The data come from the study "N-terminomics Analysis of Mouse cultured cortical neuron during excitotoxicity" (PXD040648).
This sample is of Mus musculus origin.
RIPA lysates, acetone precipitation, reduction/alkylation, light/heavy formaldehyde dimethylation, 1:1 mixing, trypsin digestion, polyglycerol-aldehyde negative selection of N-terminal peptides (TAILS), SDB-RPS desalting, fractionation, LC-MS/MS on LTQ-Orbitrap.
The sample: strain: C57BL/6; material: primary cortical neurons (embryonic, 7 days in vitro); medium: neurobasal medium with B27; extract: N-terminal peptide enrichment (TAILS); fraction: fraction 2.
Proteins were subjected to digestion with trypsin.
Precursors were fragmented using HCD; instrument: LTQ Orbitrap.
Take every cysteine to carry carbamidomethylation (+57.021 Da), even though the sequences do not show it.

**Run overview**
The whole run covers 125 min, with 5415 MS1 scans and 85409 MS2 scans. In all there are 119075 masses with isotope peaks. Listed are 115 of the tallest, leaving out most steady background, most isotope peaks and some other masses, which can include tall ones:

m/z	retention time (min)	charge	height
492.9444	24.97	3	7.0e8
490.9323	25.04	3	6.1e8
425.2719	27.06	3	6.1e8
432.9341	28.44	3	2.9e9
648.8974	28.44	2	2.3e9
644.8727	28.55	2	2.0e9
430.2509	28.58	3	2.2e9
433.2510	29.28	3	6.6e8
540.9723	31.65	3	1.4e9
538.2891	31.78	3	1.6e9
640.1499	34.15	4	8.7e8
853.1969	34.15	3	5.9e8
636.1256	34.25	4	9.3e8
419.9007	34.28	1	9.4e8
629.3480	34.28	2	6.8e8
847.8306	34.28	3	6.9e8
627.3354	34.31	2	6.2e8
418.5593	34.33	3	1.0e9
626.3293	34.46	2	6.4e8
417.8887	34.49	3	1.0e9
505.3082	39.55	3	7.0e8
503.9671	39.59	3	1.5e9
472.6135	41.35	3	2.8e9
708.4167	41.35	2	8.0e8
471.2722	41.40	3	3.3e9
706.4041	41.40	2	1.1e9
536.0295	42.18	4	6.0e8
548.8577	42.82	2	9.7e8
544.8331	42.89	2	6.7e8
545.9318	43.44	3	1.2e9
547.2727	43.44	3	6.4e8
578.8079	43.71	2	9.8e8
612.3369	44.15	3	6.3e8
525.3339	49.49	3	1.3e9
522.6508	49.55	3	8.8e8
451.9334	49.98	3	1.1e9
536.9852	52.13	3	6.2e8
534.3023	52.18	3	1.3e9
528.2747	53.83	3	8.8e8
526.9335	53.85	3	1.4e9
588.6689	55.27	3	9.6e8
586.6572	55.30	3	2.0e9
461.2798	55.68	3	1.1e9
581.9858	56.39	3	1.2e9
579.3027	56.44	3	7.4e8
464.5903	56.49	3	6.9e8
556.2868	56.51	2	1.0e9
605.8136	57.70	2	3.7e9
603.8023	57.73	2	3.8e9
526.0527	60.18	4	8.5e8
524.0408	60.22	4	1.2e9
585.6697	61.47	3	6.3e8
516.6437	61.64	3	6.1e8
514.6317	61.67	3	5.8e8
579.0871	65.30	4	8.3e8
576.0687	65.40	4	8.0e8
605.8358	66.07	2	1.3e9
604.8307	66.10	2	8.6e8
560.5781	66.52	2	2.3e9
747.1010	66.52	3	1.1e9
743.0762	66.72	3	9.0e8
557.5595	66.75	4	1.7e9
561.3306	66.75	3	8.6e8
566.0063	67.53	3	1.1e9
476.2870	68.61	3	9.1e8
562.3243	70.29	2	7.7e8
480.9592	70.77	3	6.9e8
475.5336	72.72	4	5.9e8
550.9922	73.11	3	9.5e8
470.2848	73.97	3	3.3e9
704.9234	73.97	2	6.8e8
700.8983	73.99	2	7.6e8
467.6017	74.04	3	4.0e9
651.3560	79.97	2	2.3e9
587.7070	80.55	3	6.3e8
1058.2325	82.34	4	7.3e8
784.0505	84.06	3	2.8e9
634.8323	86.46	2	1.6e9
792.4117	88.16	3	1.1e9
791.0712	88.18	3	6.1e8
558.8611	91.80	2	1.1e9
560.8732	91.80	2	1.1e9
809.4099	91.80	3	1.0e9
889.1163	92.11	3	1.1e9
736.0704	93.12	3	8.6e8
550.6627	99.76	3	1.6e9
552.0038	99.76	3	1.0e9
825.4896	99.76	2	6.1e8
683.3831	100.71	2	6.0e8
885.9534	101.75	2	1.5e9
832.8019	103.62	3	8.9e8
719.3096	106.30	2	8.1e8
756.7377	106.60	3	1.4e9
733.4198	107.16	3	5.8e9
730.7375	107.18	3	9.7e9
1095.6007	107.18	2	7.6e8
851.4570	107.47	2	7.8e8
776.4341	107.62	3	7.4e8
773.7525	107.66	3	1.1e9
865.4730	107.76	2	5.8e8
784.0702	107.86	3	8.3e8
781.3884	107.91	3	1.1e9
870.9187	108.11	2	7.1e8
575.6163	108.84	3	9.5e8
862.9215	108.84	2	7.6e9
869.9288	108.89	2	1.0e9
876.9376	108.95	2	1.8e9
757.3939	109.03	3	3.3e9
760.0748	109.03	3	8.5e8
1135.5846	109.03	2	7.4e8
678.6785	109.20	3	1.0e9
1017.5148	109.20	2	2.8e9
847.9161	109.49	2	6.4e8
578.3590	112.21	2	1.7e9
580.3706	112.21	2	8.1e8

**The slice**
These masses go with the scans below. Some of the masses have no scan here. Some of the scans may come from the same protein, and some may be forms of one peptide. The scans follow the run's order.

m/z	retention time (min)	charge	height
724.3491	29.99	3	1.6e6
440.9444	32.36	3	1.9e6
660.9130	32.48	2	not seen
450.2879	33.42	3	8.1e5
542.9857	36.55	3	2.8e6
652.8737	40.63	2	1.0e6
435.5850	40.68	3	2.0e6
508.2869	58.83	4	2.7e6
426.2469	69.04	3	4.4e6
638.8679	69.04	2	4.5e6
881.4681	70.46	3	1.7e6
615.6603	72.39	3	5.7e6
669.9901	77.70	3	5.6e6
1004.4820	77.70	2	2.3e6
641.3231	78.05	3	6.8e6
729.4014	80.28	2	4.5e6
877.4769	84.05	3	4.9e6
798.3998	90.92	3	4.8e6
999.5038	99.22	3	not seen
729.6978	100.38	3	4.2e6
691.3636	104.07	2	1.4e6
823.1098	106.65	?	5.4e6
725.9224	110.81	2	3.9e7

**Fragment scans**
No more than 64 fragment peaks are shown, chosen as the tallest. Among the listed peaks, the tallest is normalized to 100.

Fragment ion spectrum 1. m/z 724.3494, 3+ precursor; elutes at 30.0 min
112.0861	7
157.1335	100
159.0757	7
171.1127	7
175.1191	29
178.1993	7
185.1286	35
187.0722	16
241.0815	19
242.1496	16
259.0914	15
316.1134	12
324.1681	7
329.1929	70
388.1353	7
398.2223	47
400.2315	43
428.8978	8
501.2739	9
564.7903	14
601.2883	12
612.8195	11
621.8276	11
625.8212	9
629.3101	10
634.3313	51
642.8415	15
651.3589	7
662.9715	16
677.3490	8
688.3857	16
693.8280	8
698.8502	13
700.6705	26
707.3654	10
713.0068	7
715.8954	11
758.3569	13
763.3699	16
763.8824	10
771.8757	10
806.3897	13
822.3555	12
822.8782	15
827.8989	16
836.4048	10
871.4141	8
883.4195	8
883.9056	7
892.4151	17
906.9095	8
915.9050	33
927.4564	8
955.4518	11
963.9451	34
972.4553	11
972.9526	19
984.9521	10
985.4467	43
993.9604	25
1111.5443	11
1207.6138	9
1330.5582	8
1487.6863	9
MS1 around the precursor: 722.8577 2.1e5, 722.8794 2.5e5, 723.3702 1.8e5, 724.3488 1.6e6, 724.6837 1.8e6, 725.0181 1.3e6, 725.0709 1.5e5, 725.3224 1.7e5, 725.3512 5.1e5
Ranked matches:
1) ALGEEEEEPSRTGETRPAGR (0.90)
Fragment assignments: 175.1191 = y1; 400.2315 = y4; 329.1929 = y6++; 642.8415 = y12++; 707.3654 = y13++; 836.4048 = y15++; 993.9604 = y18++; 662.9715 = y18+++; 700.6705 = y19+++; 185.1286 = b2; 242.1496 = b3; 927.4564 = y9-NH3; 634.3313 = y12-NH3++; 698.8502 = y13-NH3++; 763.3699 = y14-NH3++; 827.8989 = y15-NH3++; 892.4151 = y16-NH3++; 984.9521 = y18-H2O++; 985.4467 = y18-NH3++; 157.1335 = a2; 159.0757 = internal TG; 171.1127 = internal LG; 187.0722 = internal GE; 241.0815 = internal EE-H2O; 259.0914 = internal EE; 316.1134 = internal GEE; 388.1353 = internal EEE; 112.0861 = immonium R-NH3

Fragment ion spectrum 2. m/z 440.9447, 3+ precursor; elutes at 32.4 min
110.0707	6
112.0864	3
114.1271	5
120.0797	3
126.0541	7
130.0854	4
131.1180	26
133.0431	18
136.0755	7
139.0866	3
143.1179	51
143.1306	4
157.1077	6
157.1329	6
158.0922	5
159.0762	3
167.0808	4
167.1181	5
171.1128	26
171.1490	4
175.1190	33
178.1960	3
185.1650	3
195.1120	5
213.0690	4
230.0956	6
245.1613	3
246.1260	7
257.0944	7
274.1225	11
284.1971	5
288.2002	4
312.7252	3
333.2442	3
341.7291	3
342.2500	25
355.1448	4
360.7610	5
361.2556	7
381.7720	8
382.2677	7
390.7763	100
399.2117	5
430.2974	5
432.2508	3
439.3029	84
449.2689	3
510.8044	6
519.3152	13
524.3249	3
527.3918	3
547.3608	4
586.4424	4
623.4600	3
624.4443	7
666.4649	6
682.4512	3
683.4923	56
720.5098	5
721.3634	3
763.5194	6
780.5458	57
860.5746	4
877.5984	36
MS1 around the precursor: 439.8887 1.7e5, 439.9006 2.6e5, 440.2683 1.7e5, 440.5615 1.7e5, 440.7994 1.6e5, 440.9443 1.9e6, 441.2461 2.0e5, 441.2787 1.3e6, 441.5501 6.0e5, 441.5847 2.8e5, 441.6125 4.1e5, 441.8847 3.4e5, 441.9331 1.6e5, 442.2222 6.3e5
Ranked matches:
1) AVLCPPPVK(+28.03)K(+28.03)R (0.85)
Fragment assignments: 175.1190 = y1; 586.4424 = y4; 683.4923 = y5; 342.2500 = y5++; 780.5458 = y6; 390.7763 = y6++; 877.5984 = y7; 439.3029 = y7++; 519.3152 = y8++; 171.1128 = b2; 284.1971 = b3; 157.1077 = y1-H2O; 158.0922 = y1-NH3; 666.4649 = y5-NH3; 763.5194 = y6-NH3; 382.2677 = y6-NH3++; 860.5746 = y7-NH3; 510.8044 = y8-NH3++; 143.1179 = a2; 167.1181 = internal PP-CO; 195.1120 = internal PP; 246.1260 = internal LC-CO; 274.1225 = internal LC; 355.1448 = internal CPP; 547.3608 = internal PPPVK(+28.03); 112.0864 = immonium R-NH3; 133.0431 = immonium C(cam)

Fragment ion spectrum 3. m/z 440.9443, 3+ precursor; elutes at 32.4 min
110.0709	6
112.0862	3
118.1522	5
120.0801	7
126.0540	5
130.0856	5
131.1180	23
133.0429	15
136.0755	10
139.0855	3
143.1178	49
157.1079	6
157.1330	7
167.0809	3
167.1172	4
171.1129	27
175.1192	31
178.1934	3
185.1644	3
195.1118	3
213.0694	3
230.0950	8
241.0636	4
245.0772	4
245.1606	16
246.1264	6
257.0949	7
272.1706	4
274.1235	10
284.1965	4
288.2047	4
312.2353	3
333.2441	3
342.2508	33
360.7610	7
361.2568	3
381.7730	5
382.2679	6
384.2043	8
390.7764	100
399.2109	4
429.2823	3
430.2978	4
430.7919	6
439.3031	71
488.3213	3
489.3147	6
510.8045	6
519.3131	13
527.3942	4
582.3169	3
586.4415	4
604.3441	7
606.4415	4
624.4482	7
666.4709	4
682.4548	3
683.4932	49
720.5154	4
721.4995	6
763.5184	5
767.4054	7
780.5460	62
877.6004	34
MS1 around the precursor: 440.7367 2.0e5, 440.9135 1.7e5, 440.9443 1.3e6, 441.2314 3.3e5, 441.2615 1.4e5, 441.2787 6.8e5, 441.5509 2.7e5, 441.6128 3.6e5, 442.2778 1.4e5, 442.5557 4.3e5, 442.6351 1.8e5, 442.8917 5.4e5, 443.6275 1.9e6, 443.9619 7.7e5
Same precursor as scan 2 and at about the same time. Recurring here: that scan's y4, y5, y5++, y6, y6++, y7, y7++ and y8++.
Ranked matches:
1) AVLCPPPVK(+28.03)K(+28.03)R (0.85)
Fragment assignments: 175.1192 = y1; 586.4415 = y4; 683.4932 = y5; 342.2508 = y5++; 780.5460 = y6; 390.7764 = y6++; 877.6004 = y7; 439.3031 = y7++; 519.3131 = y8++; 171.1129 = b2; 284.1965 = b3; 157.1079 = y1-H2O; 666.4709 = y5-NH3; 763.5184 = y6-NH3; 382.2679 = y6-NH3++; 430.7919 = y7-NH3++; 510.8045 = y8-NH3++; 143.1178 = a2; 167.1172 = internal PP-CO; 195.1118 = internal PP; 246.1264 = internal LC-CO; 274.1235 = internal LC; 112.0862 = immonium R-NH3; 133.0429 = immonium C(cam)

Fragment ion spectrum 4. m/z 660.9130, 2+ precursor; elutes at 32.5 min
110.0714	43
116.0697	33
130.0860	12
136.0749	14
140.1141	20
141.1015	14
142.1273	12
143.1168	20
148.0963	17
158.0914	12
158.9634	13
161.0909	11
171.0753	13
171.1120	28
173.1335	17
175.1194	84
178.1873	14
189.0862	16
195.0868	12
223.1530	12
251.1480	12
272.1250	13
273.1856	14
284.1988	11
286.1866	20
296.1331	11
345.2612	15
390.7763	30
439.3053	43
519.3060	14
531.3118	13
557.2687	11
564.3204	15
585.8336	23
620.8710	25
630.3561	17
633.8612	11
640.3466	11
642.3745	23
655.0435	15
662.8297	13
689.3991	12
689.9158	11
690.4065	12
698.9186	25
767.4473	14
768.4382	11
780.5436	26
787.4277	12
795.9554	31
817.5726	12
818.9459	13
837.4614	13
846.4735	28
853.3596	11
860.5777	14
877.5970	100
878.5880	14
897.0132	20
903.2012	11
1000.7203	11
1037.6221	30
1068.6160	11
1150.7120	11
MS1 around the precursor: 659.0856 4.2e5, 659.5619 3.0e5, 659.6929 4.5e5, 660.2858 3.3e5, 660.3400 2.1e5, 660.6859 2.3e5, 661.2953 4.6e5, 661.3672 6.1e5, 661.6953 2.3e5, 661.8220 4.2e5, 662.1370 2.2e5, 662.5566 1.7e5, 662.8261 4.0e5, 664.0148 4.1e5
Same neutral mass as scan 3, at another charge and at about the same time. Recurring here: scan 3's b2, b3, y1, y6, y6++, y7 and y7++.
Ranked matches:
1) AVLCPPPVK(+28.03)K(+28.03)R (0.85)
Fragment assignments: 175.1194 = y1; 780.5436 = y6; 390.7763 = y6++; 877.5970 = y7; 439.3053 = y7++; 1037.6221 = y8; 1150.7120 = y9; 171.1120 = b2; 284.1988 = b3; 158.0914 = y1-NH3; 860.5777 = y7-NH3; 143.1168 = a2

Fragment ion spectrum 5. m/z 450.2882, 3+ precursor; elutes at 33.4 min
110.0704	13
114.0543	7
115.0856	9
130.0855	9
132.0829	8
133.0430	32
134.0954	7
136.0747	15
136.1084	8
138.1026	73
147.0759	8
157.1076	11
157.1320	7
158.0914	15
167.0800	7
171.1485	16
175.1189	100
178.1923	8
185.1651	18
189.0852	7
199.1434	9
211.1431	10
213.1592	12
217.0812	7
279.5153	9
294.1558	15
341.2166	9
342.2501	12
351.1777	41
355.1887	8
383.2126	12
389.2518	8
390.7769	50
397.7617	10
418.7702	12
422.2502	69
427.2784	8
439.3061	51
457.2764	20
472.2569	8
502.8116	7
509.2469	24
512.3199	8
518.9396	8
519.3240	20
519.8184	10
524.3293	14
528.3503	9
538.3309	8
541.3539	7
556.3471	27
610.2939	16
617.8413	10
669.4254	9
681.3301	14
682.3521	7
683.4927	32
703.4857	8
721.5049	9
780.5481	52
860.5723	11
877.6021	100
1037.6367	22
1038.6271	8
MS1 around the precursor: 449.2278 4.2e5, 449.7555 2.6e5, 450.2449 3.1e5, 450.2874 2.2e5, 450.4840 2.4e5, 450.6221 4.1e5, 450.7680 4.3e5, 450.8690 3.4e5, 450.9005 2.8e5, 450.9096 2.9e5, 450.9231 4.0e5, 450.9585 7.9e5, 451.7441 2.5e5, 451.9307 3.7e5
Compared with scan 2, this peptide measures about 28.03 Da heavier. Recurring here: that scan's y1, y5, y5++, y6, y6++, y7, y7++ and y8++. Moved by the same mass: that scan's b2 to 199.1434.
Ranked matches:
1) (+28.03)-AVLCPPPVK(+28.03)K(+28.03)R (0.90)
Fragment assignments: 175.1189 = y1; 683.4927 = y5; 342.2501 = y5++; 780.5481 = y6; 390.7769 = y6++; 877.6021 = y7; 439.3061 = y7++; 1037.6367 = y8; 519.3240 = y8++; 199.1434 = b2; 472.2569 = b4; 157.1076 = y1-H2O; 158.0914 = y1-NH3; 860.5723 = y7-NH3; 171.1485 = a2; 185.1651 = internal VL-CO; 213.1592 = internal VL; 703.4857 = internal PPPVK(+28.03)K(+28.03); 133.0430 = immonium C(cam)

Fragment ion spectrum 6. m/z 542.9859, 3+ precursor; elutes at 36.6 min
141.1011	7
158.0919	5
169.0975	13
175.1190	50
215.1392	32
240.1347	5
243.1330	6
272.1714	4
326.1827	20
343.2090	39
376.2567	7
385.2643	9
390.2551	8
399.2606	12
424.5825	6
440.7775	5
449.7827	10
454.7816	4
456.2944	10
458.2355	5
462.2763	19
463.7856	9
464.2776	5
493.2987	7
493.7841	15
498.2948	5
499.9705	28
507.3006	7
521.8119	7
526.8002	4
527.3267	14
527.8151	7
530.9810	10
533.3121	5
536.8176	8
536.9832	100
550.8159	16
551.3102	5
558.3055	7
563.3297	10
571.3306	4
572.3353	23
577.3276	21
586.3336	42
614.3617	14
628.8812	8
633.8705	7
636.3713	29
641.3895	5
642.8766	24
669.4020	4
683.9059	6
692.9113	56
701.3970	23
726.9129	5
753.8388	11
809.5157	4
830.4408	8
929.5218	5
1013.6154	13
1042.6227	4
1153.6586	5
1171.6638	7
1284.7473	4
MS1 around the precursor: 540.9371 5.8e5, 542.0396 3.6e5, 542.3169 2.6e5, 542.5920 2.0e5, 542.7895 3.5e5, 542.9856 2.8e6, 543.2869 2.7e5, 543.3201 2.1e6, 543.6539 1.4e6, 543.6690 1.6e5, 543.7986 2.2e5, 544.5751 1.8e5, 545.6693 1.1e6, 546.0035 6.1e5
Ranked matches:
1) EILK(+28.03)EK(+28.03)ESSAIPAR (0.90)
Fragment assignments: 175.1190 = y1; 343.2090 = y3; 456.2944 = y4; 527.3267 = y5; 614.3617 = y6; 701.3970 = y7; 830.4408 = y8; 493.7841 = y9++; 558.3055 = y10++; 636.3713 = y11++; 424.5825 = y11+++; 692.9113 = y12++; 462.2763 = y12+++; 499.9705 = y13+++; 243.1330 = b2; 641.3895 = b5; 399.2606 = b6++; 463.7856 = b7++; 507.3006 = b8++; 550.8159 = b9++; 1171.6638 = b10; 586.3336 = b10++; 1284.7473 = b11; 642.8766 = b11++; 726.9129 = b13++; 158.0919 = y1-NH3; 326.1827 = y3-NH3; 683.9059 = y12-H2O++; 390.2551 = b6-H2O++; 454.7816 = b7-H2O++; 498.2948 = b8-H2O++; 1153.6586 = b10-H2O; 577.3276 = b10-H2O++; 633.8705 = b11-H2O++; 215.1392 = a2; 536.9832 = parent-H2O+++; 141.1011 = internal PA-CO; 169.0975 = internal PA

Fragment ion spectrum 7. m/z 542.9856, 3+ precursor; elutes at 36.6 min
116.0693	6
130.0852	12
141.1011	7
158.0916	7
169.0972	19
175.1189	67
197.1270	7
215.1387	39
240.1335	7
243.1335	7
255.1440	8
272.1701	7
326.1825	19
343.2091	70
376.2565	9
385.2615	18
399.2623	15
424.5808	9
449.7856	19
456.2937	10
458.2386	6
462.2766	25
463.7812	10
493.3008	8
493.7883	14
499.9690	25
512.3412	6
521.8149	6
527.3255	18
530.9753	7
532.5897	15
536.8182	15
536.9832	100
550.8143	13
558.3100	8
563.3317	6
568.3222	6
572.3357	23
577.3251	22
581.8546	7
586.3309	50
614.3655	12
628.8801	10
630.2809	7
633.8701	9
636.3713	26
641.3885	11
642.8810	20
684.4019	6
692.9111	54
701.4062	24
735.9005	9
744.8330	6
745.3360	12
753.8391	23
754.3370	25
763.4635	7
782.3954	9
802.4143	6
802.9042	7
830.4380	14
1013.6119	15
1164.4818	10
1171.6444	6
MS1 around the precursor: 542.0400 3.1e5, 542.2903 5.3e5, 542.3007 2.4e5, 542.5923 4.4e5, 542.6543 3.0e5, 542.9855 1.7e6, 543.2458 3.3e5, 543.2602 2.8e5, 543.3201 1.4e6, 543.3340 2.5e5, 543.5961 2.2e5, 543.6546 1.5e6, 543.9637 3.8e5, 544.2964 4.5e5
The same precursor as scan 6 and at about the same time. The peaks in common include that scan's y8, y9++, y10++, y11++, y11+++, y12++, y12+++ and y13+++.
Ranked matches:
1) EILK(+28.03)EK(+28.03)ESSAIPAR (0.90)
Fragment assignments: 175.1189 = y1; 343.2091 = y3; 456.2937 = y4; 527.3255 = y5; 614.3655 = y6; 701.4062 = y7; 830.4380 = y8; 493.7883 = y9++; 558.3100 = y10++; 636.3713 = y11++; 424.5808 = y11+++; 692.9111 = y12++; 462.2766 = y12+++; 499.9690 = y13+++; 243.1335 = b2; 512.3412 = b4; 641.3885 = b5; 399.2623 = b6++; 463.7812 = b7++; 550.8143 = b9++; 1171.6444 = b10; 586.3309 = b10++; 642.8810 = b11++; 158.0916 = y1-NH3; 326.1825 = y3-NH3; 684.4019 = y12-NH3++; 577.3251 = b10-H2O++; 633.8701 = b11-H2O++; 215.1387 = a2; 536.9832 = parent-H2O+++; 141.1011 = internal PA-CO; 169.0972 = internal PA

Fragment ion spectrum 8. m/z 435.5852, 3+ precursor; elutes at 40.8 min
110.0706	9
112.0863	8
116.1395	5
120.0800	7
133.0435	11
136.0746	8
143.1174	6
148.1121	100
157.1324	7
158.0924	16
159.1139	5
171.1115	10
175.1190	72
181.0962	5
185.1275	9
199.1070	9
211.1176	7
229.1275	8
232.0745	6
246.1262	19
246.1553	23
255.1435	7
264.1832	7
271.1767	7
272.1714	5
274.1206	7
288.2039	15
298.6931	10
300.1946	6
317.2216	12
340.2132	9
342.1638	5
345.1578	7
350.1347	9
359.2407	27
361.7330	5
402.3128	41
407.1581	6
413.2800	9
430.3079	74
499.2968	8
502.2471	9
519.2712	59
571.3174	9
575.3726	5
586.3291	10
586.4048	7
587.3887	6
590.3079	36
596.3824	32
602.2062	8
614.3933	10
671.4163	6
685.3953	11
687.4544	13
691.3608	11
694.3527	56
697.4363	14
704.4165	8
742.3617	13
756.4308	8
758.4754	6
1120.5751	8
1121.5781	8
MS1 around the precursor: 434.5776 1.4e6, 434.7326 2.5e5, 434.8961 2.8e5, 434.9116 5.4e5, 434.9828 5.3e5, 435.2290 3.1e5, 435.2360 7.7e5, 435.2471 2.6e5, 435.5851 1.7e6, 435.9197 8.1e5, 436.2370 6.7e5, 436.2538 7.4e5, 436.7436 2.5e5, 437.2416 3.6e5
Ranked matches:
1) (+32.06)-ARGLPSTACLAR (0.90)
Fragment assignments: 175.1190 = y1; 246.1553 = y2; 359.2407 = y3; 519.2712 = y4; 590.3079 = y5; 691.3608 = y6; 317.2216 = b3; 159.1139 = b3++; 430.3079 = b4; 264.1832 = b5++; 614.3933 = b6; 158.0924 = y1-NH3; 229.1275 = y2-NH3; 502.2471 = y4-NH3; 300.1946 = b3-NH3; 413.2800 = b4-NH3; 596.3824 = b6-H2O; 298.6931 = b6-H2O++; 697.4363 = b7-H2O; 402.3128 = a4; 143.1174 = internal GL-CO; 157.1324 = internal LA-CO; 171.1115 = internal GL; 185.1275 = internal LA; 232.0745 = internal AC; 246.1262 = internal CL-CO; 274.1206 = internal CL; 345.1578 = internal ACL; 112.0863 = immonium R-NH3; 133.0435 = immonium C(cam)

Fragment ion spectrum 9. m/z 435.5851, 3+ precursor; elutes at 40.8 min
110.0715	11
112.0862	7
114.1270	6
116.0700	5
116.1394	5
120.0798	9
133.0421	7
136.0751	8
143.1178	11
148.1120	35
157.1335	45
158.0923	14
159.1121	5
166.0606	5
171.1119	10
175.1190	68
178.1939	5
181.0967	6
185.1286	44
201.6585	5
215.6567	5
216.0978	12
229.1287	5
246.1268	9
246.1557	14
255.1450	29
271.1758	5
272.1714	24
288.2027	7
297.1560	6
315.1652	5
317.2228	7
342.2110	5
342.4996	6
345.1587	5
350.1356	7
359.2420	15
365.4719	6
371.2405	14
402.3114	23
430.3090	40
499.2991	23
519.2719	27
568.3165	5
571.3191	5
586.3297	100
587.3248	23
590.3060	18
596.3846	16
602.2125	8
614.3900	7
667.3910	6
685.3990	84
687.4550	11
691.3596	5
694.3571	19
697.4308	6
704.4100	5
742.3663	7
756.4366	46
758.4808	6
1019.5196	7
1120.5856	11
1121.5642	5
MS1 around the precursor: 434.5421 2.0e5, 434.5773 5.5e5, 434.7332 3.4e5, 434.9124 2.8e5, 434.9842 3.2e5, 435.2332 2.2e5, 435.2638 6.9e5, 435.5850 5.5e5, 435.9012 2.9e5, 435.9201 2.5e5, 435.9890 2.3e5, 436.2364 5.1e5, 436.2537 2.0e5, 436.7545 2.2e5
Same precursor as scan 8 and at about the same time. The peaks in common include that scan's b4, b6, y1, y2, y3, y4, y5 and y6.
Ranked matches:
1) (+32.06)-ARGLPSTACLAR (0.90)
Fragment assignments: 175.1190 = y1; 246.1557 = y2; 359.2420 = y3; 519.2719 = y4; 590.3060 = y5; 691.3596 = y6; 317.2228 = b3; 430.3090 = b4; 215.6567 = b4++; 614.3900 = b6; 158.0923 = y1-NH3; 229.1287 = y2-NH3; 342.2110 = y3-NH3; 596.3846 = b6-H2O; 697.4308 = b7-H2O; 402.3114 = a4; 345.1587 = internal ACL; 112.0862 = immonium R-NH3; 133.0421 = immonium C(cam)

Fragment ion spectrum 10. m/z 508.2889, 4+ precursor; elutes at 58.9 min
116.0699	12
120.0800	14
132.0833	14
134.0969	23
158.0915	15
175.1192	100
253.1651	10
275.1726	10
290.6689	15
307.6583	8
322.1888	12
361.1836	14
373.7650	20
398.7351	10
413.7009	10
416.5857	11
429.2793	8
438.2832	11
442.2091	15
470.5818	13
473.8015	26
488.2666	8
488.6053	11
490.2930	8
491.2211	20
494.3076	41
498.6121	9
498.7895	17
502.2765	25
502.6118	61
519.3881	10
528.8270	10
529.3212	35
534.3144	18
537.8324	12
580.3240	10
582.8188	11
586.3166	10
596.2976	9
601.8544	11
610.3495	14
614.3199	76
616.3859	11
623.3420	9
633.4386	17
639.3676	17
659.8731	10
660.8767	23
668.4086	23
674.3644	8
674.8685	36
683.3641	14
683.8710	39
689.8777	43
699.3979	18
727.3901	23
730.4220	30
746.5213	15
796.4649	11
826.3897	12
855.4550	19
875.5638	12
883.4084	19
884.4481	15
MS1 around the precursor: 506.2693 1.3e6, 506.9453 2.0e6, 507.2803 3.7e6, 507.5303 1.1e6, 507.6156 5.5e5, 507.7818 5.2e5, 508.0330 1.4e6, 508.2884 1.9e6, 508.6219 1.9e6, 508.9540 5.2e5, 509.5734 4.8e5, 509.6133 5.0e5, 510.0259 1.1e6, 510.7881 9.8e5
Ranked matches:
1) (+32.06)-MK(+32.06)EEMDGAQAELNALK(+32.06)R (0.90)
Fragment assignments: 175.1192 = y1; 519.3881 = y4; 633.4386 = y5; 746.5213 = y6; 373.7650 = y6++; 875.5638 = y7; 438.2832 = y7++; 473.8015 = y8++; 537.8324 = y9++; 601.8544 = y11++; 158.0915 = y1-NH3; 429.2793 = y7-H2O++; 528.8270 = y9-H2O++; 529.3212 = y9-NH3++

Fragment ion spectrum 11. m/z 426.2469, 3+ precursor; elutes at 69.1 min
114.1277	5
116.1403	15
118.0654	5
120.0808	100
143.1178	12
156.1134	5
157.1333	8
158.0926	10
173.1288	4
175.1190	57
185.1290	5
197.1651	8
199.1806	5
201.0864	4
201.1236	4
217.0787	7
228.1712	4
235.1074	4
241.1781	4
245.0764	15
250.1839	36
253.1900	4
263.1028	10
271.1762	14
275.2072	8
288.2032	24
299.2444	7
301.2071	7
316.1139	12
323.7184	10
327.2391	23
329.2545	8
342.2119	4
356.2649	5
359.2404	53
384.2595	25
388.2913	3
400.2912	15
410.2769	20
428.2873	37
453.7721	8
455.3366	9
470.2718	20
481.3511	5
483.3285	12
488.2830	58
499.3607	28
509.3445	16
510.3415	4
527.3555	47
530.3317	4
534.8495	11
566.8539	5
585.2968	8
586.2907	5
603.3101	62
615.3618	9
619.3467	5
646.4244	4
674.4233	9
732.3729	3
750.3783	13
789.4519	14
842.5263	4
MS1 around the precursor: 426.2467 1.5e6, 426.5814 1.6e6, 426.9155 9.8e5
Ranked matches:
1) GLK(+28.03)TVFDEAIR (0.85)
Fragment assignments: 175.1190 = y1; 288.2032 = y2; 359.2404 = y3; 488.2830 = y4; 603.3101 = y5; 750.3783 = y6; 327.2391 = b3; 428.2873 = b4; 527.3555 = b5; 674.4233 = b6; 789.4519 = b7; 158.0926 = y1-NH3; 271.1762 = y2-NH3; 342.2119 = y3-NH3; 470.2718 = y4-H2O; 585.2968 = y5-H2O; 732.3729 = y6-H2O; 410.2769 = b4-H2O; 509.3445 = b5-H2O; 143.1178 = a2; 299.2444 = a3; 400.2912 = a4; 499.3607 = a5; 646.4244 = a6; 157.1333 = internal AI-CO; 173.1288 = internal TV-CO; 185.1290 = internal AI; 201.0864 = internal EA; 201.1236 = internal TV; 235.1074 = internal FD-CO; 245.0764 = internal DE; 263.1028 = internal FD; 316.1139 = internal DEA; 120.0808 = immonium F

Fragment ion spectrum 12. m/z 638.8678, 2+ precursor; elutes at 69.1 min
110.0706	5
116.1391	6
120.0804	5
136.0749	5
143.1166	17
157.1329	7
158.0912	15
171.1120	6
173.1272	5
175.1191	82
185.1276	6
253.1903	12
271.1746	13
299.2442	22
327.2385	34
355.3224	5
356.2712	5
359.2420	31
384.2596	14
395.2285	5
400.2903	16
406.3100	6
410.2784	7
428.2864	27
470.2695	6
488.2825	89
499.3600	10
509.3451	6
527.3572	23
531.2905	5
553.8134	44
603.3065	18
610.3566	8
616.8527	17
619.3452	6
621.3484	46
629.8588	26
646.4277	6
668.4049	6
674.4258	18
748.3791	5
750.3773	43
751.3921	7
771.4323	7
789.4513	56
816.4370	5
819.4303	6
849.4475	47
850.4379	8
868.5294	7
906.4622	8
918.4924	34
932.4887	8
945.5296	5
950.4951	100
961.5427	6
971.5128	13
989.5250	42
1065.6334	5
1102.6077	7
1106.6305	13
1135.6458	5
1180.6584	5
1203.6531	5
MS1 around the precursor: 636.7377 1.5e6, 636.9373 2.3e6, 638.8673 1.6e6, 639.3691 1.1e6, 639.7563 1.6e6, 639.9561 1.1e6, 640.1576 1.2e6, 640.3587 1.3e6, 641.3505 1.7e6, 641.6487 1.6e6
The same neutral mass as scan 11, in a different charge state and at about the same time. The peaks in common include scan 11's b5, b6, b7, y1, y3, y4, y5 and y6.
Ranked matches:
1) GLK(+28.03)TVFDEAIR (0.90)
Fragment assignments: 175.1191 = y1; 359.2420 = y3; 488.2825 = y4; 603.3065 = y5; 750.3773 = y6; 849.4475 = y7; 950.4951 = y8; 1106.6305 = y9; 553.8134 = y9++; 610.3566 = y10++; 171.1120 = b2; 327.2385 = b3; 428.2864 = b4; 527.3572 = b5; 674.4258 = b6; 789.4513 = b7; 395.2285 = b7++; 918.4924 = b8; 989.5250 = b9; 1102.6077 = b10; 158.0912 = y1-NH3; 271.1746 = y2-NH3; 470.2695 = y4-H2O; 932.4887 = y8-H2O; 410.2784 = b4-H2O; 509.3451 = b5-H2O; 771.4323 = b7-H2O; 971.5128 = b9-H2O; 143.1166 = a2; 299.2442 = a3; 400.2903 = a4; 499.3600 = a5; 646.4277 = a6; 629.8588 = parent-H2O++; 157.1329 = internal AI-CO; 185.1276 = internal AI; 120.0804 = immonium F

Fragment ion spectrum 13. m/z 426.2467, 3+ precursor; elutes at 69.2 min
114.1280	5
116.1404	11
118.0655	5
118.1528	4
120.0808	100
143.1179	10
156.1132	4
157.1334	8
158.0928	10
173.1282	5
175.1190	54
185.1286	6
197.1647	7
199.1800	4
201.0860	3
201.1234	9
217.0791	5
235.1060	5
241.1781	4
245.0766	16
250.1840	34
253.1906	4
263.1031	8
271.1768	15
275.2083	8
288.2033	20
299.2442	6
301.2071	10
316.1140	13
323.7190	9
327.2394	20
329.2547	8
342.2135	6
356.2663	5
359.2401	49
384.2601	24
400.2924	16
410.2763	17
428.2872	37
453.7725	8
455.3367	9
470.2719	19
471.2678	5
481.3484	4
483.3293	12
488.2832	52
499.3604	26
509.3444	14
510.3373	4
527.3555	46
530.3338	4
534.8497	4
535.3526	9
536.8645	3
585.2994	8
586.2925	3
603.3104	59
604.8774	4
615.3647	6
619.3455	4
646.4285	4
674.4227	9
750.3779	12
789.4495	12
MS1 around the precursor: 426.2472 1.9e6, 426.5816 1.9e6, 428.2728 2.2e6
Same precursor as scan 11 and at about the same time. Recurring here: that scan's b6, b7, y1, y2, y3, y4, y5 and y6.
Ranked matches:
1) GLK(+28.03)TVFDEAIR (0.85)
Fragment assignments: 175.1190 = y1; 288.2033 = y2; 359.2401 = y3; 488.2832 = y4; 603.3104 = y5; 750.3779 = y6; 327.2394 = b3; 428.2872 = b4; 527.3555 = b5; 674.4227 = b6; 789.4495 = b7; 158.0928 = y1-NH3; 271.1768 = y2-NH3; 342.2135 = y3-NH3; 470.2719 = y4-H2O; 585.2994 = y5-H2O; 410.2763 = b4-H2O; 509.3444 = b5-H2O; 143.1179 = a2; 299.2442 = a3; 400.2924 = a4; 499.3604 = a5; 646.4285 = a6; 157.1334 = internal AI-CO; 173.1282 = internal TV-CO; 185.1286 = internal AI; 201.0860 = internal EA; 201.1234 = internal TV; 235.1060 = internal FD-CO; 245.0766 = internal DE; 263.1031 = internal FD; 316.1140 = internal DEA; 120.0808 = immonium F

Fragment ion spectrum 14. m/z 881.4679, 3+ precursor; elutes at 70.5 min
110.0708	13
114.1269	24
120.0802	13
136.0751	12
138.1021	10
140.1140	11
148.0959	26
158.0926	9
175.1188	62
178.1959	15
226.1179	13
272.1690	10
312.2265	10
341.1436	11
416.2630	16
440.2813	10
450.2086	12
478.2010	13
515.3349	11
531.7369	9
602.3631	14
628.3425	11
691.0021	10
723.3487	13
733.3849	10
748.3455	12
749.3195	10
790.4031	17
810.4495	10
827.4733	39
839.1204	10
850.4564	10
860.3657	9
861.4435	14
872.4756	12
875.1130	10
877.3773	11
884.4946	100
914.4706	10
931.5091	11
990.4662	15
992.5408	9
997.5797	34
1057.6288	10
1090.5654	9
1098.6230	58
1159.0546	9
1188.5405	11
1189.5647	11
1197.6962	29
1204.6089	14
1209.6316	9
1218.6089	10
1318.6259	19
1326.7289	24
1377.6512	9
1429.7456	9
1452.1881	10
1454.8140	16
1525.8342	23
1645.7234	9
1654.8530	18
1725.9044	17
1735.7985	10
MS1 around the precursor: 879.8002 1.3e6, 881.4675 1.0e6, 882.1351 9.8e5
Ranked matches:
1) (+28.03)-VIAQPENHAEAQEVTIGPQSVAVAR (0.90)
Fragment assignments: 175.1188 = y1; 416.2630 = y4; 515.3349 = y5; 602.3631 = y6; 827.4733 = y8; 884.4946 = y9; 997.5797 = y10; 1098.6230 = y11; 1197.6962 = y12; 1326.7289 = y13; 1454.8140 = y14; 1525.8342 = y15; 1654.8530 = y16; 1725.9044 = y17; 312.2265 = b3; 440.2813 = b4; 723.3487 = b13++; 158.0926 = y1-NH3; 810.4495 = y8-NH3; 226.1179 = internal QP; 341.1436 = internal PEN; 478.2010 = internal PENH; 110.0708 = immonium H

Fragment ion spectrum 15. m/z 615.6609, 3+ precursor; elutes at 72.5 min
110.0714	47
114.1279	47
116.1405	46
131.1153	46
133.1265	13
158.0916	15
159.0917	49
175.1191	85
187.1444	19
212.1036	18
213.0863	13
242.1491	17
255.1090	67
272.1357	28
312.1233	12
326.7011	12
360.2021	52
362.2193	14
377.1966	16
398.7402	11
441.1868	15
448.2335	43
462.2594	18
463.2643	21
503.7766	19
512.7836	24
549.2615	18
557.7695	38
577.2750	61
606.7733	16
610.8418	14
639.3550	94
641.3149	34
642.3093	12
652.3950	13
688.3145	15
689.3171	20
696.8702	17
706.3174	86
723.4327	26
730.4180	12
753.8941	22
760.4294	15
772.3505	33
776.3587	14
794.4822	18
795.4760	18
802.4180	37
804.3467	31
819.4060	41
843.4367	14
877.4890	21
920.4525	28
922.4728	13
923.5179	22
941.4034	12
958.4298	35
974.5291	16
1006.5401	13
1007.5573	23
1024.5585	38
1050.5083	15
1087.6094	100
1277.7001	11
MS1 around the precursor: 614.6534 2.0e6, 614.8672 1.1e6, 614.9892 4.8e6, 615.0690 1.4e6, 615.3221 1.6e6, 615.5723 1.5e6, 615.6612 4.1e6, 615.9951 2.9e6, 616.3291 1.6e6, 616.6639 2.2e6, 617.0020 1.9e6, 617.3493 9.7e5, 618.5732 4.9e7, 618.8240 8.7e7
Ranked matches:
1) IQPNDGPVFFK(+28.03)VDGQR (0.85)
Fragment assignments: 175.1191 = y1; 360.2021 = y3; 730.4180 = y6; 877.4890 = y7; 1024.5585 = y8; 512.7836 = y8++; 610.8418 = y10++; 1277.7001 = y11; 639.3550 = y11++; 696.8702 = y12++; 753.8941 = y13++; 802.4180 = y14++; 242.1491 = b2; 158.0916 = y1-NH3; 1006.5401 = y8-H2O; 503.7766 = y8-H2O++

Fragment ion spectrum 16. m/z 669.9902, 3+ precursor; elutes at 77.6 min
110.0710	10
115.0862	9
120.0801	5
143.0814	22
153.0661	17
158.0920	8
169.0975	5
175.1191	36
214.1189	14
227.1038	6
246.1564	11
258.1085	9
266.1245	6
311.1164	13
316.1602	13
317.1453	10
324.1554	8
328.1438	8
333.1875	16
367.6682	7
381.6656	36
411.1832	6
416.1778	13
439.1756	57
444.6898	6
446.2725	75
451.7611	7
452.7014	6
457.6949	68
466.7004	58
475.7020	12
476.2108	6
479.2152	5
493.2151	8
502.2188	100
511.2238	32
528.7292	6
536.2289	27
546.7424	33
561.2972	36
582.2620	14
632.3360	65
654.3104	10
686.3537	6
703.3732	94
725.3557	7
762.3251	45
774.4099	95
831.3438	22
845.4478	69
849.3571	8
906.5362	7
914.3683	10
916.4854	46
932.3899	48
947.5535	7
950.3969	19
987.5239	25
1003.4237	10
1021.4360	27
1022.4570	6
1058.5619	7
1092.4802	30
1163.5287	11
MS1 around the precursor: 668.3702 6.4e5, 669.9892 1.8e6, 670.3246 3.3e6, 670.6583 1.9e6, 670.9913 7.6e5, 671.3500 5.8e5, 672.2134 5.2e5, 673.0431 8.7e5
Ranked matches:
1) (+42.01)-MHQPPESTAAAAAAADISAR (0.99)
Fragment assignments: 175.1191 = y1; 246.1564 = y2; 333.1875 = y3; 446.2725 = y4; 561.2972 = y5; 632.3360 = y6; 703.3732 = y7; 774.4099 = y8; 845.4478 = y9; 916.4854 = y10; 987.5239 = y11; 1058.5619 = y12; 311.1164 = b2; 439.1756 = b3; 536.2289 = b4; 317.1453 = b5++; 762.3251 = b6; 381.6656 = b6++; 849.3571 = b7; 950.3969 = b8; 475.7020 = b8++; 1021.4360 = b9; 511.2238 = b9++; 1092.4802 = b10; 546.7424 = b10++; 582.2620 = b11++; 158.0920 = y1-NH3; 316.1602 = y3-NH3; 686.3537 = y7-NH3; 831.3438 = b7-H2O; 416.1778 = b7-H2O++; 932.3899 = b8-H2O; 466.7004 = b8-H2O++; 1003.4237 = b9-H2O; 502.2188 = b9-H2O++; 411.1832 = a3; 115.0862 = internal AA-CO; 143.0814 = internal AA; 214.1189 = internal AAA; 227.1038 = internal PE; 258.1085 = internal AAD; 266.1245 = internal HQ; 324.1554 = internal PPE; 110.0710 = immonium H

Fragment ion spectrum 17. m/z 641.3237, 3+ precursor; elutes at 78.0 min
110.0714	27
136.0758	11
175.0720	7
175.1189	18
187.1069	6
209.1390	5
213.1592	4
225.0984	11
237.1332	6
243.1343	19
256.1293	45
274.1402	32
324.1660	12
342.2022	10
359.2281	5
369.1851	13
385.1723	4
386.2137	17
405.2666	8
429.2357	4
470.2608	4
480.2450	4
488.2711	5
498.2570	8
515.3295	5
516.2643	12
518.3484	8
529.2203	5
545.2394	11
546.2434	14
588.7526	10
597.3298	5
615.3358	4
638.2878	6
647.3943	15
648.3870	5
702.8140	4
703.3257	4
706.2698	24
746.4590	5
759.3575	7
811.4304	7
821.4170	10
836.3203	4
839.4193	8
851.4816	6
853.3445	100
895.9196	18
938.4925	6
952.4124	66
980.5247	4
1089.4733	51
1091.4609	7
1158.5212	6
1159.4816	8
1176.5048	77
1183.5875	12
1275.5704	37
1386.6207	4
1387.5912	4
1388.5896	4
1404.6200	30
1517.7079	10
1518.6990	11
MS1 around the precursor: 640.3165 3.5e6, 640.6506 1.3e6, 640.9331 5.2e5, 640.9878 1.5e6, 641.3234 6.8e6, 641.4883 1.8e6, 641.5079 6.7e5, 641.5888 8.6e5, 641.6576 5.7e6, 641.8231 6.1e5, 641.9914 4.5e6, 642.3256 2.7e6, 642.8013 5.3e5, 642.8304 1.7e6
Ranked matches:
1) (+32.06)-VSSVLEVSHVFCCPNR (0.90)
Fragment assignments: 175.1189 = y1; 386.2137 = y3; 546.2434 = y4; 706.2698 = y5; 853.3445 = y6; 952.4124 = y7; 1089.4733 = y8; 545.2394 = y8++; 1176.5048 = y9; 588.7526 = y9++; 1275.5704 = y10; 638.2878 = y10++; 1404.6200 = y11; 702.8140 = y11++; 1517.7079 = y12; 759.3575 = y12++; 895.9196 = y15++; 405.2666 = b4; 518.3484 = b5; 647.3943 = b6; 746.4590 = b7; 369.1851 = y3-NH3; 529.2203 = y4-NH3; 836.3203 = y6-NH3; 1159.4816 = y9-NH3; 1386.6207 = y11-H2O; 1387.5912 = y11-NH3; 175.0720 = internal SS; 187.1069 = internal SV; 209.1390 = internal HV-CO; 213.1592 = internal VL; 225.0984 = internal SH; 237.1332 = internal HV; 243.1343 = internal LE; 256.1293 = internal SSV-H2O; 274.1402 = internal SSV; 324.1660 = internal VSH; 342.2022 = internal VLE; 429.2357 = internal SVLE; 110.0714 = immonium H; 1388.5896 = y11-NH3 isotope; 1518.6990 = y12 isotope

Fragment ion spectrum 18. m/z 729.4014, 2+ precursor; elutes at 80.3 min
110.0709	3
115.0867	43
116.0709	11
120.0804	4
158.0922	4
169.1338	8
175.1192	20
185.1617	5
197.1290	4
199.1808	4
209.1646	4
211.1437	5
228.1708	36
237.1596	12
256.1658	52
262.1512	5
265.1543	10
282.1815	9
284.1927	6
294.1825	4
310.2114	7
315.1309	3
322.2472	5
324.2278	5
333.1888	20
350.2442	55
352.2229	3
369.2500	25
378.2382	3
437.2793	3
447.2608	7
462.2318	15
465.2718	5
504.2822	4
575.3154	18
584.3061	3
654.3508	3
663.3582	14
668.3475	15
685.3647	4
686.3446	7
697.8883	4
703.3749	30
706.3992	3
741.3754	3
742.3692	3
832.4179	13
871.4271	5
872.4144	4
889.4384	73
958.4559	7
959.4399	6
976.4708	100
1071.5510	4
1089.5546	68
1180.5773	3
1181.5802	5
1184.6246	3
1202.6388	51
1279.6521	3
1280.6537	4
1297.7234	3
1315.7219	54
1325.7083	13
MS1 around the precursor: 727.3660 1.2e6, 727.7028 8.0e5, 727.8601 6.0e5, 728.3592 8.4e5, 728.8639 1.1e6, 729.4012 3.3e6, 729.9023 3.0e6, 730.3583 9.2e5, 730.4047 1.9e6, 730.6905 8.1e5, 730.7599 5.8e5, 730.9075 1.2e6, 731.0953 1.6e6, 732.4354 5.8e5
Ranked matches:
1) (+28.03)-NLLLSGEQLEASR (0.90)
Fragment assignments: 175.1192 = y1; 262.1512 = y2; 333.1888 = y3; 462.2318 = y4; 575.3154 = y5; 703.3749 = y6; 832.4179 = y7; 889.4384 = y8; 976.4708 = y9; 1089.5546 = y10; 1202.6388 = y11; 1315.7219 = y12; 256.1658 = b2; 369.2500 = b3; 158.0922 = y1-NH3; 685.3647 = y6-H2O; 686.3446 = y6-NH3; 871.4271 = y8-H2O; 872.4144 = y8-NH3; 958.4559 = y9-H2O; 959.4399 = y9-NH3; 1071.5510 = y10-H2O; 1184.6246 = y11-H2O; 1297.7234 = y12-H2O; 352.2229 = b3-NH3; 115.0867 = a1; 228.1708 = a2; 315.1309 = internal GEQ

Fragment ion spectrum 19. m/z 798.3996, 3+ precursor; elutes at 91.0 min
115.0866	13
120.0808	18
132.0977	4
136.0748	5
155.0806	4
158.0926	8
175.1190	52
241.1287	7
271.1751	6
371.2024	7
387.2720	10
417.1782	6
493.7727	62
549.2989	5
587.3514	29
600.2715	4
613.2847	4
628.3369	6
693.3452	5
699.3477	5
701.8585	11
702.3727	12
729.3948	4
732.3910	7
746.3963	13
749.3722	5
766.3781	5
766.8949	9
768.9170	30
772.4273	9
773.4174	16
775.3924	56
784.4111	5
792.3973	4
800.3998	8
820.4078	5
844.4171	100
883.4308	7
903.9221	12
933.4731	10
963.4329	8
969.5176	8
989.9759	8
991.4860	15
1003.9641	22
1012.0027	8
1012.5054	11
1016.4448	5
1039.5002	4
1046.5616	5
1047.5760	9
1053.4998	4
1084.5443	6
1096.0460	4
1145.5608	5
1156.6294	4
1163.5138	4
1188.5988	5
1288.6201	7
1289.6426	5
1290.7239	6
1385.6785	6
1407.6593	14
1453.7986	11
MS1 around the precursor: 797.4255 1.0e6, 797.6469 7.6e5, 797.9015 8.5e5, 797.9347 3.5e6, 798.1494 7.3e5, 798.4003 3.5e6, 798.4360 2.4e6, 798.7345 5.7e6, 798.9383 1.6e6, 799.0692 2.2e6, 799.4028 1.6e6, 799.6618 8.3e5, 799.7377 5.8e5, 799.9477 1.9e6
Ranked matches:
1) (+42.01)-ATRGTVTDFPGFDGRADAEVLR (0.99)
Fragment assignments: 175.1190 = y1; 387.2720 = y3; 587.3514 = y5; 702.3727 = y6; 773.4174 = y7; 493.7727 = y9++; 701.8585 = y13++; 775.3924 = y14++; 883.4308 = y16++; 1012.0027 = y19++; 371.2024 = b3; 628.3369 = b6; 729.3948 = b7; 844.4171 = b8; 991.4860 = b9; 1145.5608 = b11; 1407.6593 = b13; 903.9221 = b17++; 1003.9641 = b19++; 1053.4998 = b20++; 158.0926 = y1-NH3; 271.1751 = y2-NH3; 969.5176 = y9-NH3; 1084.5443 = y10-NH3; 1288.6201 = y12-NH3; 1385.6785 = y13-NH3; 693.3452 = y13-NH3++; 792.3973 = parent-H2O+++; 155.0806 = internal PG; 417.1782 = internal DFPG; 120.0808 = immonium F; 1012.5054 = y19++ isotope

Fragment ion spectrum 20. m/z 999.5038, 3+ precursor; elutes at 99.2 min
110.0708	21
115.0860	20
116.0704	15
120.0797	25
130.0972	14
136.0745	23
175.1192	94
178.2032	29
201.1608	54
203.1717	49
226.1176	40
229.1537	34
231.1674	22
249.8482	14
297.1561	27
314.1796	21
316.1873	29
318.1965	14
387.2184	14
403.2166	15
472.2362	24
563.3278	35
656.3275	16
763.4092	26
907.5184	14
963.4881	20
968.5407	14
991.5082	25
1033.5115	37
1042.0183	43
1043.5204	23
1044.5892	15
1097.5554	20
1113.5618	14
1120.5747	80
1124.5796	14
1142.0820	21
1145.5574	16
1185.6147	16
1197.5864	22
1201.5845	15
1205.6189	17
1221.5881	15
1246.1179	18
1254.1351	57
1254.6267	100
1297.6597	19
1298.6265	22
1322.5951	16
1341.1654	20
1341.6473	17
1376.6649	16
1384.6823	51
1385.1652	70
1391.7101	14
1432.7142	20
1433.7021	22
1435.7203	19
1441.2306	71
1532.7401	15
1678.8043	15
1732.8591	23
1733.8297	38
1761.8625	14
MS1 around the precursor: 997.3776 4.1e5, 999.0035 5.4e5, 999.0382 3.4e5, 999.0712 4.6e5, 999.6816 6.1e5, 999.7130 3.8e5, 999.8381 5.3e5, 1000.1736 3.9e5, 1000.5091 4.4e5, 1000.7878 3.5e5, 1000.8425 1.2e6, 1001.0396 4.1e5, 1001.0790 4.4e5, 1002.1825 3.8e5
Ranked matches:
1) (+28.03)-SLSSSPQAQPPRPAELSDEEVAELFQR (0.90)
Fragment assignments: 175.1192 = y1; 563.3278 = y4; 763.4092 = y6; 991.5082 = y8; 1120.5747 = y9; 1435.7203 = y12; 1732.8591 = y15; 1042.0183 = y18++; 1205.6189 = y21++; 1254.1351 = y22++; 1297.6597 = y23++; 1341.1654 = y24++; 1384.6823 = y25++; 1441.2306 = y26++; 116.0704 = b1; 229.1537 = b2; 316.1873 = b3; 403.2166 = b4; 1033.5115 = y18-NH3++; 1097.5554 = y19-NH3++; 1432.7142 = y26-NH3++; 472.2362 = b5-H2O; 201.1608 = a2; 226.1176 = internal PQ; 297.1561 = internal PQA; 120.0797 = immonium F; 1254.6267 = y22++ isotope

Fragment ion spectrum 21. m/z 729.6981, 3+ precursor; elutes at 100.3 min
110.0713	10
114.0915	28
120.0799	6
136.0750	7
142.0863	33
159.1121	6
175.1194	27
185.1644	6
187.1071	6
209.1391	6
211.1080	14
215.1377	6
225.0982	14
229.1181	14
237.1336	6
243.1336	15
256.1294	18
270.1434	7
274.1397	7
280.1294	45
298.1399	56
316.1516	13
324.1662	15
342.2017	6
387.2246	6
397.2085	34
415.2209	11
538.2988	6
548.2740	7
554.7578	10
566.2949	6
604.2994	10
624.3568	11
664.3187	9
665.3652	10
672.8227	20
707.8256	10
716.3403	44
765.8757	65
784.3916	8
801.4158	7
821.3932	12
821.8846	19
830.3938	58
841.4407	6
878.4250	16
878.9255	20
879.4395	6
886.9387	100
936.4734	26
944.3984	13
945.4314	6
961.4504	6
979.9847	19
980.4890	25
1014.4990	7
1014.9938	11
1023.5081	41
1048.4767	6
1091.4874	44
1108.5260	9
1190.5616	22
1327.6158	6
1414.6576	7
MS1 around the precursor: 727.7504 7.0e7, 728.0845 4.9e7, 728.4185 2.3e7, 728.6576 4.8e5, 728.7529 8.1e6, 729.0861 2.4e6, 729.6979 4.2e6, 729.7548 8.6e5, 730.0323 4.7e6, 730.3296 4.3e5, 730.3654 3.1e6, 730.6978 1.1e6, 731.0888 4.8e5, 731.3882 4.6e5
Ranked matches:
1) (+42.01)-VSSVLEVSHVFCCPNRVR (0.99)
Fragment assignments: 175.1194 = y1; 801.4158 = y6; 961.4504 = y7; 1108.5260 = y8; 554.7578 = y8++; 604.2994 = y9++; 672.8227 = y10++; 716.3403 = y11++; 765.8757 = y12++; 830.3938 = y13++; 886.9387 = y14++; 936.4734 = y15++; 979.9847 = y16++; 1023.5081 = y17++; 142.0863 = b1; 229.1181 = b2; 316.1516 = b3; 415.2209 = b4; 980.4890 = b9; 624.3568 = y5-NH3; 784.3916 = y6-NH3; 1091.4874 = y8-NH3; 1190.5616 = y9-NH3; 1327.6158 = y10-NH3; 664.3187 = y10-NH3++; 1414.6576 = y11-NH3; 707.8256 = y11-NH3++; 821.3932 = y13-H2O++; 821.8846 = y13-NH3++; 878.4250 = y14-NH3++; 1014.4990 = y17-H2O++; 1014.9938 = y17-NH3++; 211.1080 = b2-H2O; 298.1399 = b3-H2O; 397.2085 = b4-H2O; 114.0915 = a1; 387.2246 = a4; 159.1121 = internal SV-CO; 187.1071 = internal SV; 209.1391 = internal HV-CO; 215.1377 = internal LE-CO; 225.0982 = internal SH; 237.1336 = internal HV; 243.1336 = internal LE; 256.1294 = internal SSV-H2O; 274.1397 = internal SSV; 324.1662 = internal VSH; 342.2017 = internal VLE; 110.0713 = immonium H; 120.0799 = immonium F; 878.9255 = y14-NH3++ isotope

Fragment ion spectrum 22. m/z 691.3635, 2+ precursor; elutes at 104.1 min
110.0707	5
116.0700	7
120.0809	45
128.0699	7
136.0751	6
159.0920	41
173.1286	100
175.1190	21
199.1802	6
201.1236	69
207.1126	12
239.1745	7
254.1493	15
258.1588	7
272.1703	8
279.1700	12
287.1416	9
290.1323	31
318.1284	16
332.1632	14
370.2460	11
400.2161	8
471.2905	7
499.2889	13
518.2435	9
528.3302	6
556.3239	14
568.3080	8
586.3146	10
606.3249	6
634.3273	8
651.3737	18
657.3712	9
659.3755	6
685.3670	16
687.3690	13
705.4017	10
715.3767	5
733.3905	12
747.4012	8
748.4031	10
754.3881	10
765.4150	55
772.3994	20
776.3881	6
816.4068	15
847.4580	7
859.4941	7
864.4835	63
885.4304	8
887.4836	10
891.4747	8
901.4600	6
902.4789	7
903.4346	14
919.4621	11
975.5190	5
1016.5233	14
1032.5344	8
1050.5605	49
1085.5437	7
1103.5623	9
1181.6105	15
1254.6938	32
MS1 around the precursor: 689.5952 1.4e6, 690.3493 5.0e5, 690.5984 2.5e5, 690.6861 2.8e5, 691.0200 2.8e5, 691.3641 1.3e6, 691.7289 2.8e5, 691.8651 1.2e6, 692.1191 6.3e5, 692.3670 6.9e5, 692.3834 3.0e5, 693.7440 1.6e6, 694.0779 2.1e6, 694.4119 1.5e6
Ranked matches:
1) SLMWVNK(+28.03)ESFL (0.90)
Fragment assignments: 279.1700 = y2; 651.3737 = y5; 765.4150 = y6; 864.4835 = y7; 1050.5605 = y8; 1181.6105 = y9; 201.1236 = b2; 332.1632 = b3; 518.2435 = b4; 887.4836 = b7; 1016.5233 = b8; 1103.5623 = b9; 747.4012 = y6-H2O; 847.4580 = y7-NH3; 1085.5437 = b9-H2O; 173.1286 = a2; 290.1323 = internal MW-CO; 318.1284 = internal MW; 370.2460 = internal VNK(+28.03); 400.2161 = internal NK(+28.03)E; 499.2889 = internal VNK(+28.03)E; 556.3239 = internal WVNK(+28.03); 120.0809 = immonium F; 159.0920 = immonium W

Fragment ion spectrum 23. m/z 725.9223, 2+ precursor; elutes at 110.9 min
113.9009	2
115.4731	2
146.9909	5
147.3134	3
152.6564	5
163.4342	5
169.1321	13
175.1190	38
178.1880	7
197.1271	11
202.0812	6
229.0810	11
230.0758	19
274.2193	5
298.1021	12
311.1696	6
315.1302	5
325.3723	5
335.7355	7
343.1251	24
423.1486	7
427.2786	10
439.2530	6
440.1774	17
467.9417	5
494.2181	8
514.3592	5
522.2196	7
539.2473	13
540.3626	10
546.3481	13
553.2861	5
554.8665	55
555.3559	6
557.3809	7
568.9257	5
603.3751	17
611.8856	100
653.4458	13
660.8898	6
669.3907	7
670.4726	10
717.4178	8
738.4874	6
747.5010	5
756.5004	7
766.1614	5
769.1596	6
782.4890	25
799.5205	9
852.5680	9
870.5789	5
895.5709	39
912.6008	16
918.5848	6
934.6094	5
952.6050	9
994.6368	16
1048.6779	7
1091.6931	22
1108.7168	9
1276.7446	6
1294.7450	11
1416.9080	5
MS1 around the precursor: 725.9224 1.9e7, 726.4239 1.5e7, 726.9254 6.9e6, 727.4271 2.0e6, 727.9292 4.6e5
Ranked matches:
1) (+42.01)-ADNPVLELLLRR (0.99)
Fragment assignments: 175.1190 = y1; 557.3809 = y4; 670.4726 = y5; 799.5205 = y6; 912.6008 = y7; 1108.7168 = y9; 554.8665 = y9++; 611.8856 = y10++; 669.3907 = y11++; 229.0810 = b2; 343.1251 = b3; 440.1774 = b4; 539.2473 = b5; 1276.7446 = b11; 427.2786 = y3-NH3; 540.3626 = y4-NH3; 653.4458 = y5-NH3; 782.4890 = y6-NH3; 895.5709 = y7-NH3; 994.6368 = y8-NH3; 1091.6931 = y9-NH3; 546.3481 = y9-NH3++; 603.3751 = y10-NH3++; 660.8898 = y11-NH3++; 423.1486 = b4-NH3; 522.2196 = b5-NH3; 315.1302 = a3; 717.4178 = parent-NH3++; 169.1321 = internal PV-CO; 197.1271 = internal PV; 202.0812 = internal DN-CO; 230.0758 = internal DN; 311.1696 = internal NPV; 439.2530 = internal PVLE

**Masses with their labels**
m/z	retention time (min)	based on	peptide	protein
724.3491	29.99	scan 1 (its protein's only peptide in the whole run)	ALGEEEEEPSRTGETRPAGR	Znf428 (rests on one peptide)
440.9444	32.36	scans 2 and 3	AVLCPPPVK(+28.03)K(+28.03)R	Rac1
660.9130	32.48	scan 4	AVLCPPPVK(+28.03)K(+28.03)R	Rac1
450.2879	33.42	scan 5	(+28.03)-AVLCPPPVK(+28.03)K(+28.03)R	Rac1
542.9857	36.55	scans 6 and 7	EILK(+28.03)EK(+28.03)ESSAIPAR	Gripap1
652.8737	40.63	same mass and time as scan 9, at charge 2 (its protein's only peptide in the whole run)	(+32.06)-ARGLPSTACLAR	Slc7a4 (rests on one peptide)
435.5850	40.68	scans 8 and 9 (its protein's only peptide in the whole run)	(+32.06)-ARGLPSTACLAR	Slc7a4 (rests on one peptide)
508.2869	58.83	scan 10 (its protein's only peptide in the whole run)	(+32.06)-MK(+32.06)EEMDGAQAELNALK(+32.06)R	Tsg101 (rests on one peptide)
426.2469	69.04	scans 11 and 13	GLK(+28.03)TVFDEAIR	Rac1 (or a close relative)
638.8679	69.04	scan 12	GLK(+28.03)TVFDEAIR	Rac1 (or a close relative)
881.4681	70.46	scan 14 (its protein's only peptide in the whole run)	(+28.03)-VIAQPENHAEAQEVTIGPQSVAVAR	Nectin2 (rests on one peptide)
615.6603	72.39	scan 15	IQPNDGPVFFK(+28.03)VDGQR	Cnrip1
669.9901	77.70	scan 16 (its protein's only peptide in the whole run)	(+42.01)-MHQPPESTAAAAAAADISAR	Tsc22d1 (rests on one peptide)
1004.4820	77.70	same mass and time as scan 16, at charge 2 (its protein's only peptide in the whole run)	(+42.01)-MHQPPESTAAAAAAADISAR	Tsc22d1 (rests on one peptide)
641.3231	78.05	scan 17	(+32.06)-VSSVLEVSHVFCCPNR	Elp2
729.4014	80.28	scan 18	(+28.03)-NLLLSGEQLEASR	Sfxn3
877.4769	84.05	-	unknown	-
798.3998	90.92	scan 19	(+42.01)-ATRGTVTDFPGFDGRADAEVLR	Anxa5
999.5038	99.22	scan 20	(+28.03)-SLSSSPQAQPPRPAELSDEEVAELFQR	Gripap1
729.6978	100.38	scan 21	(+42.01)-VSSVLEVSHVFCCPNRVR	Elp2
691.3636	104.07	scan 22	SLMWVNK(+28.03)ESFL	Cnrip1
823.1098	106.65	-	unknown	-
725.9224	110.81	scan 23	(+42.01)-ADNPVLELLLRR	Farsa

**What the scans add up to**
- Scans 2, 3, 4, 5, 11, 12 and 13: 2 peptides of Ras-related C3 botulinum toxin substrate 1 (Rac1, P63001). These scans cover residues 164-185 of its 192 residues. 1 of the peptides could also come from a close relative.
- Scans 6, 7 and 20: 2 peptides of GRIP1-associated protein 1 (Gripap1, Q8VD04). These scans cover residues 639-679 of its 806 residues.
- Scans 15 and 22: 2 peptides of CB1 cannabinoid receptor-interacting protein 1 (Cnrip1, Q5M8N0). These scans cover residues 16-31 and 154-164 of its 164 residues.
- Scans 17 and 21: 2 peptides of Elongator complex protein 2 (Elp2, Q91WG4). These scans cover residues 2-19 of its 831 residues.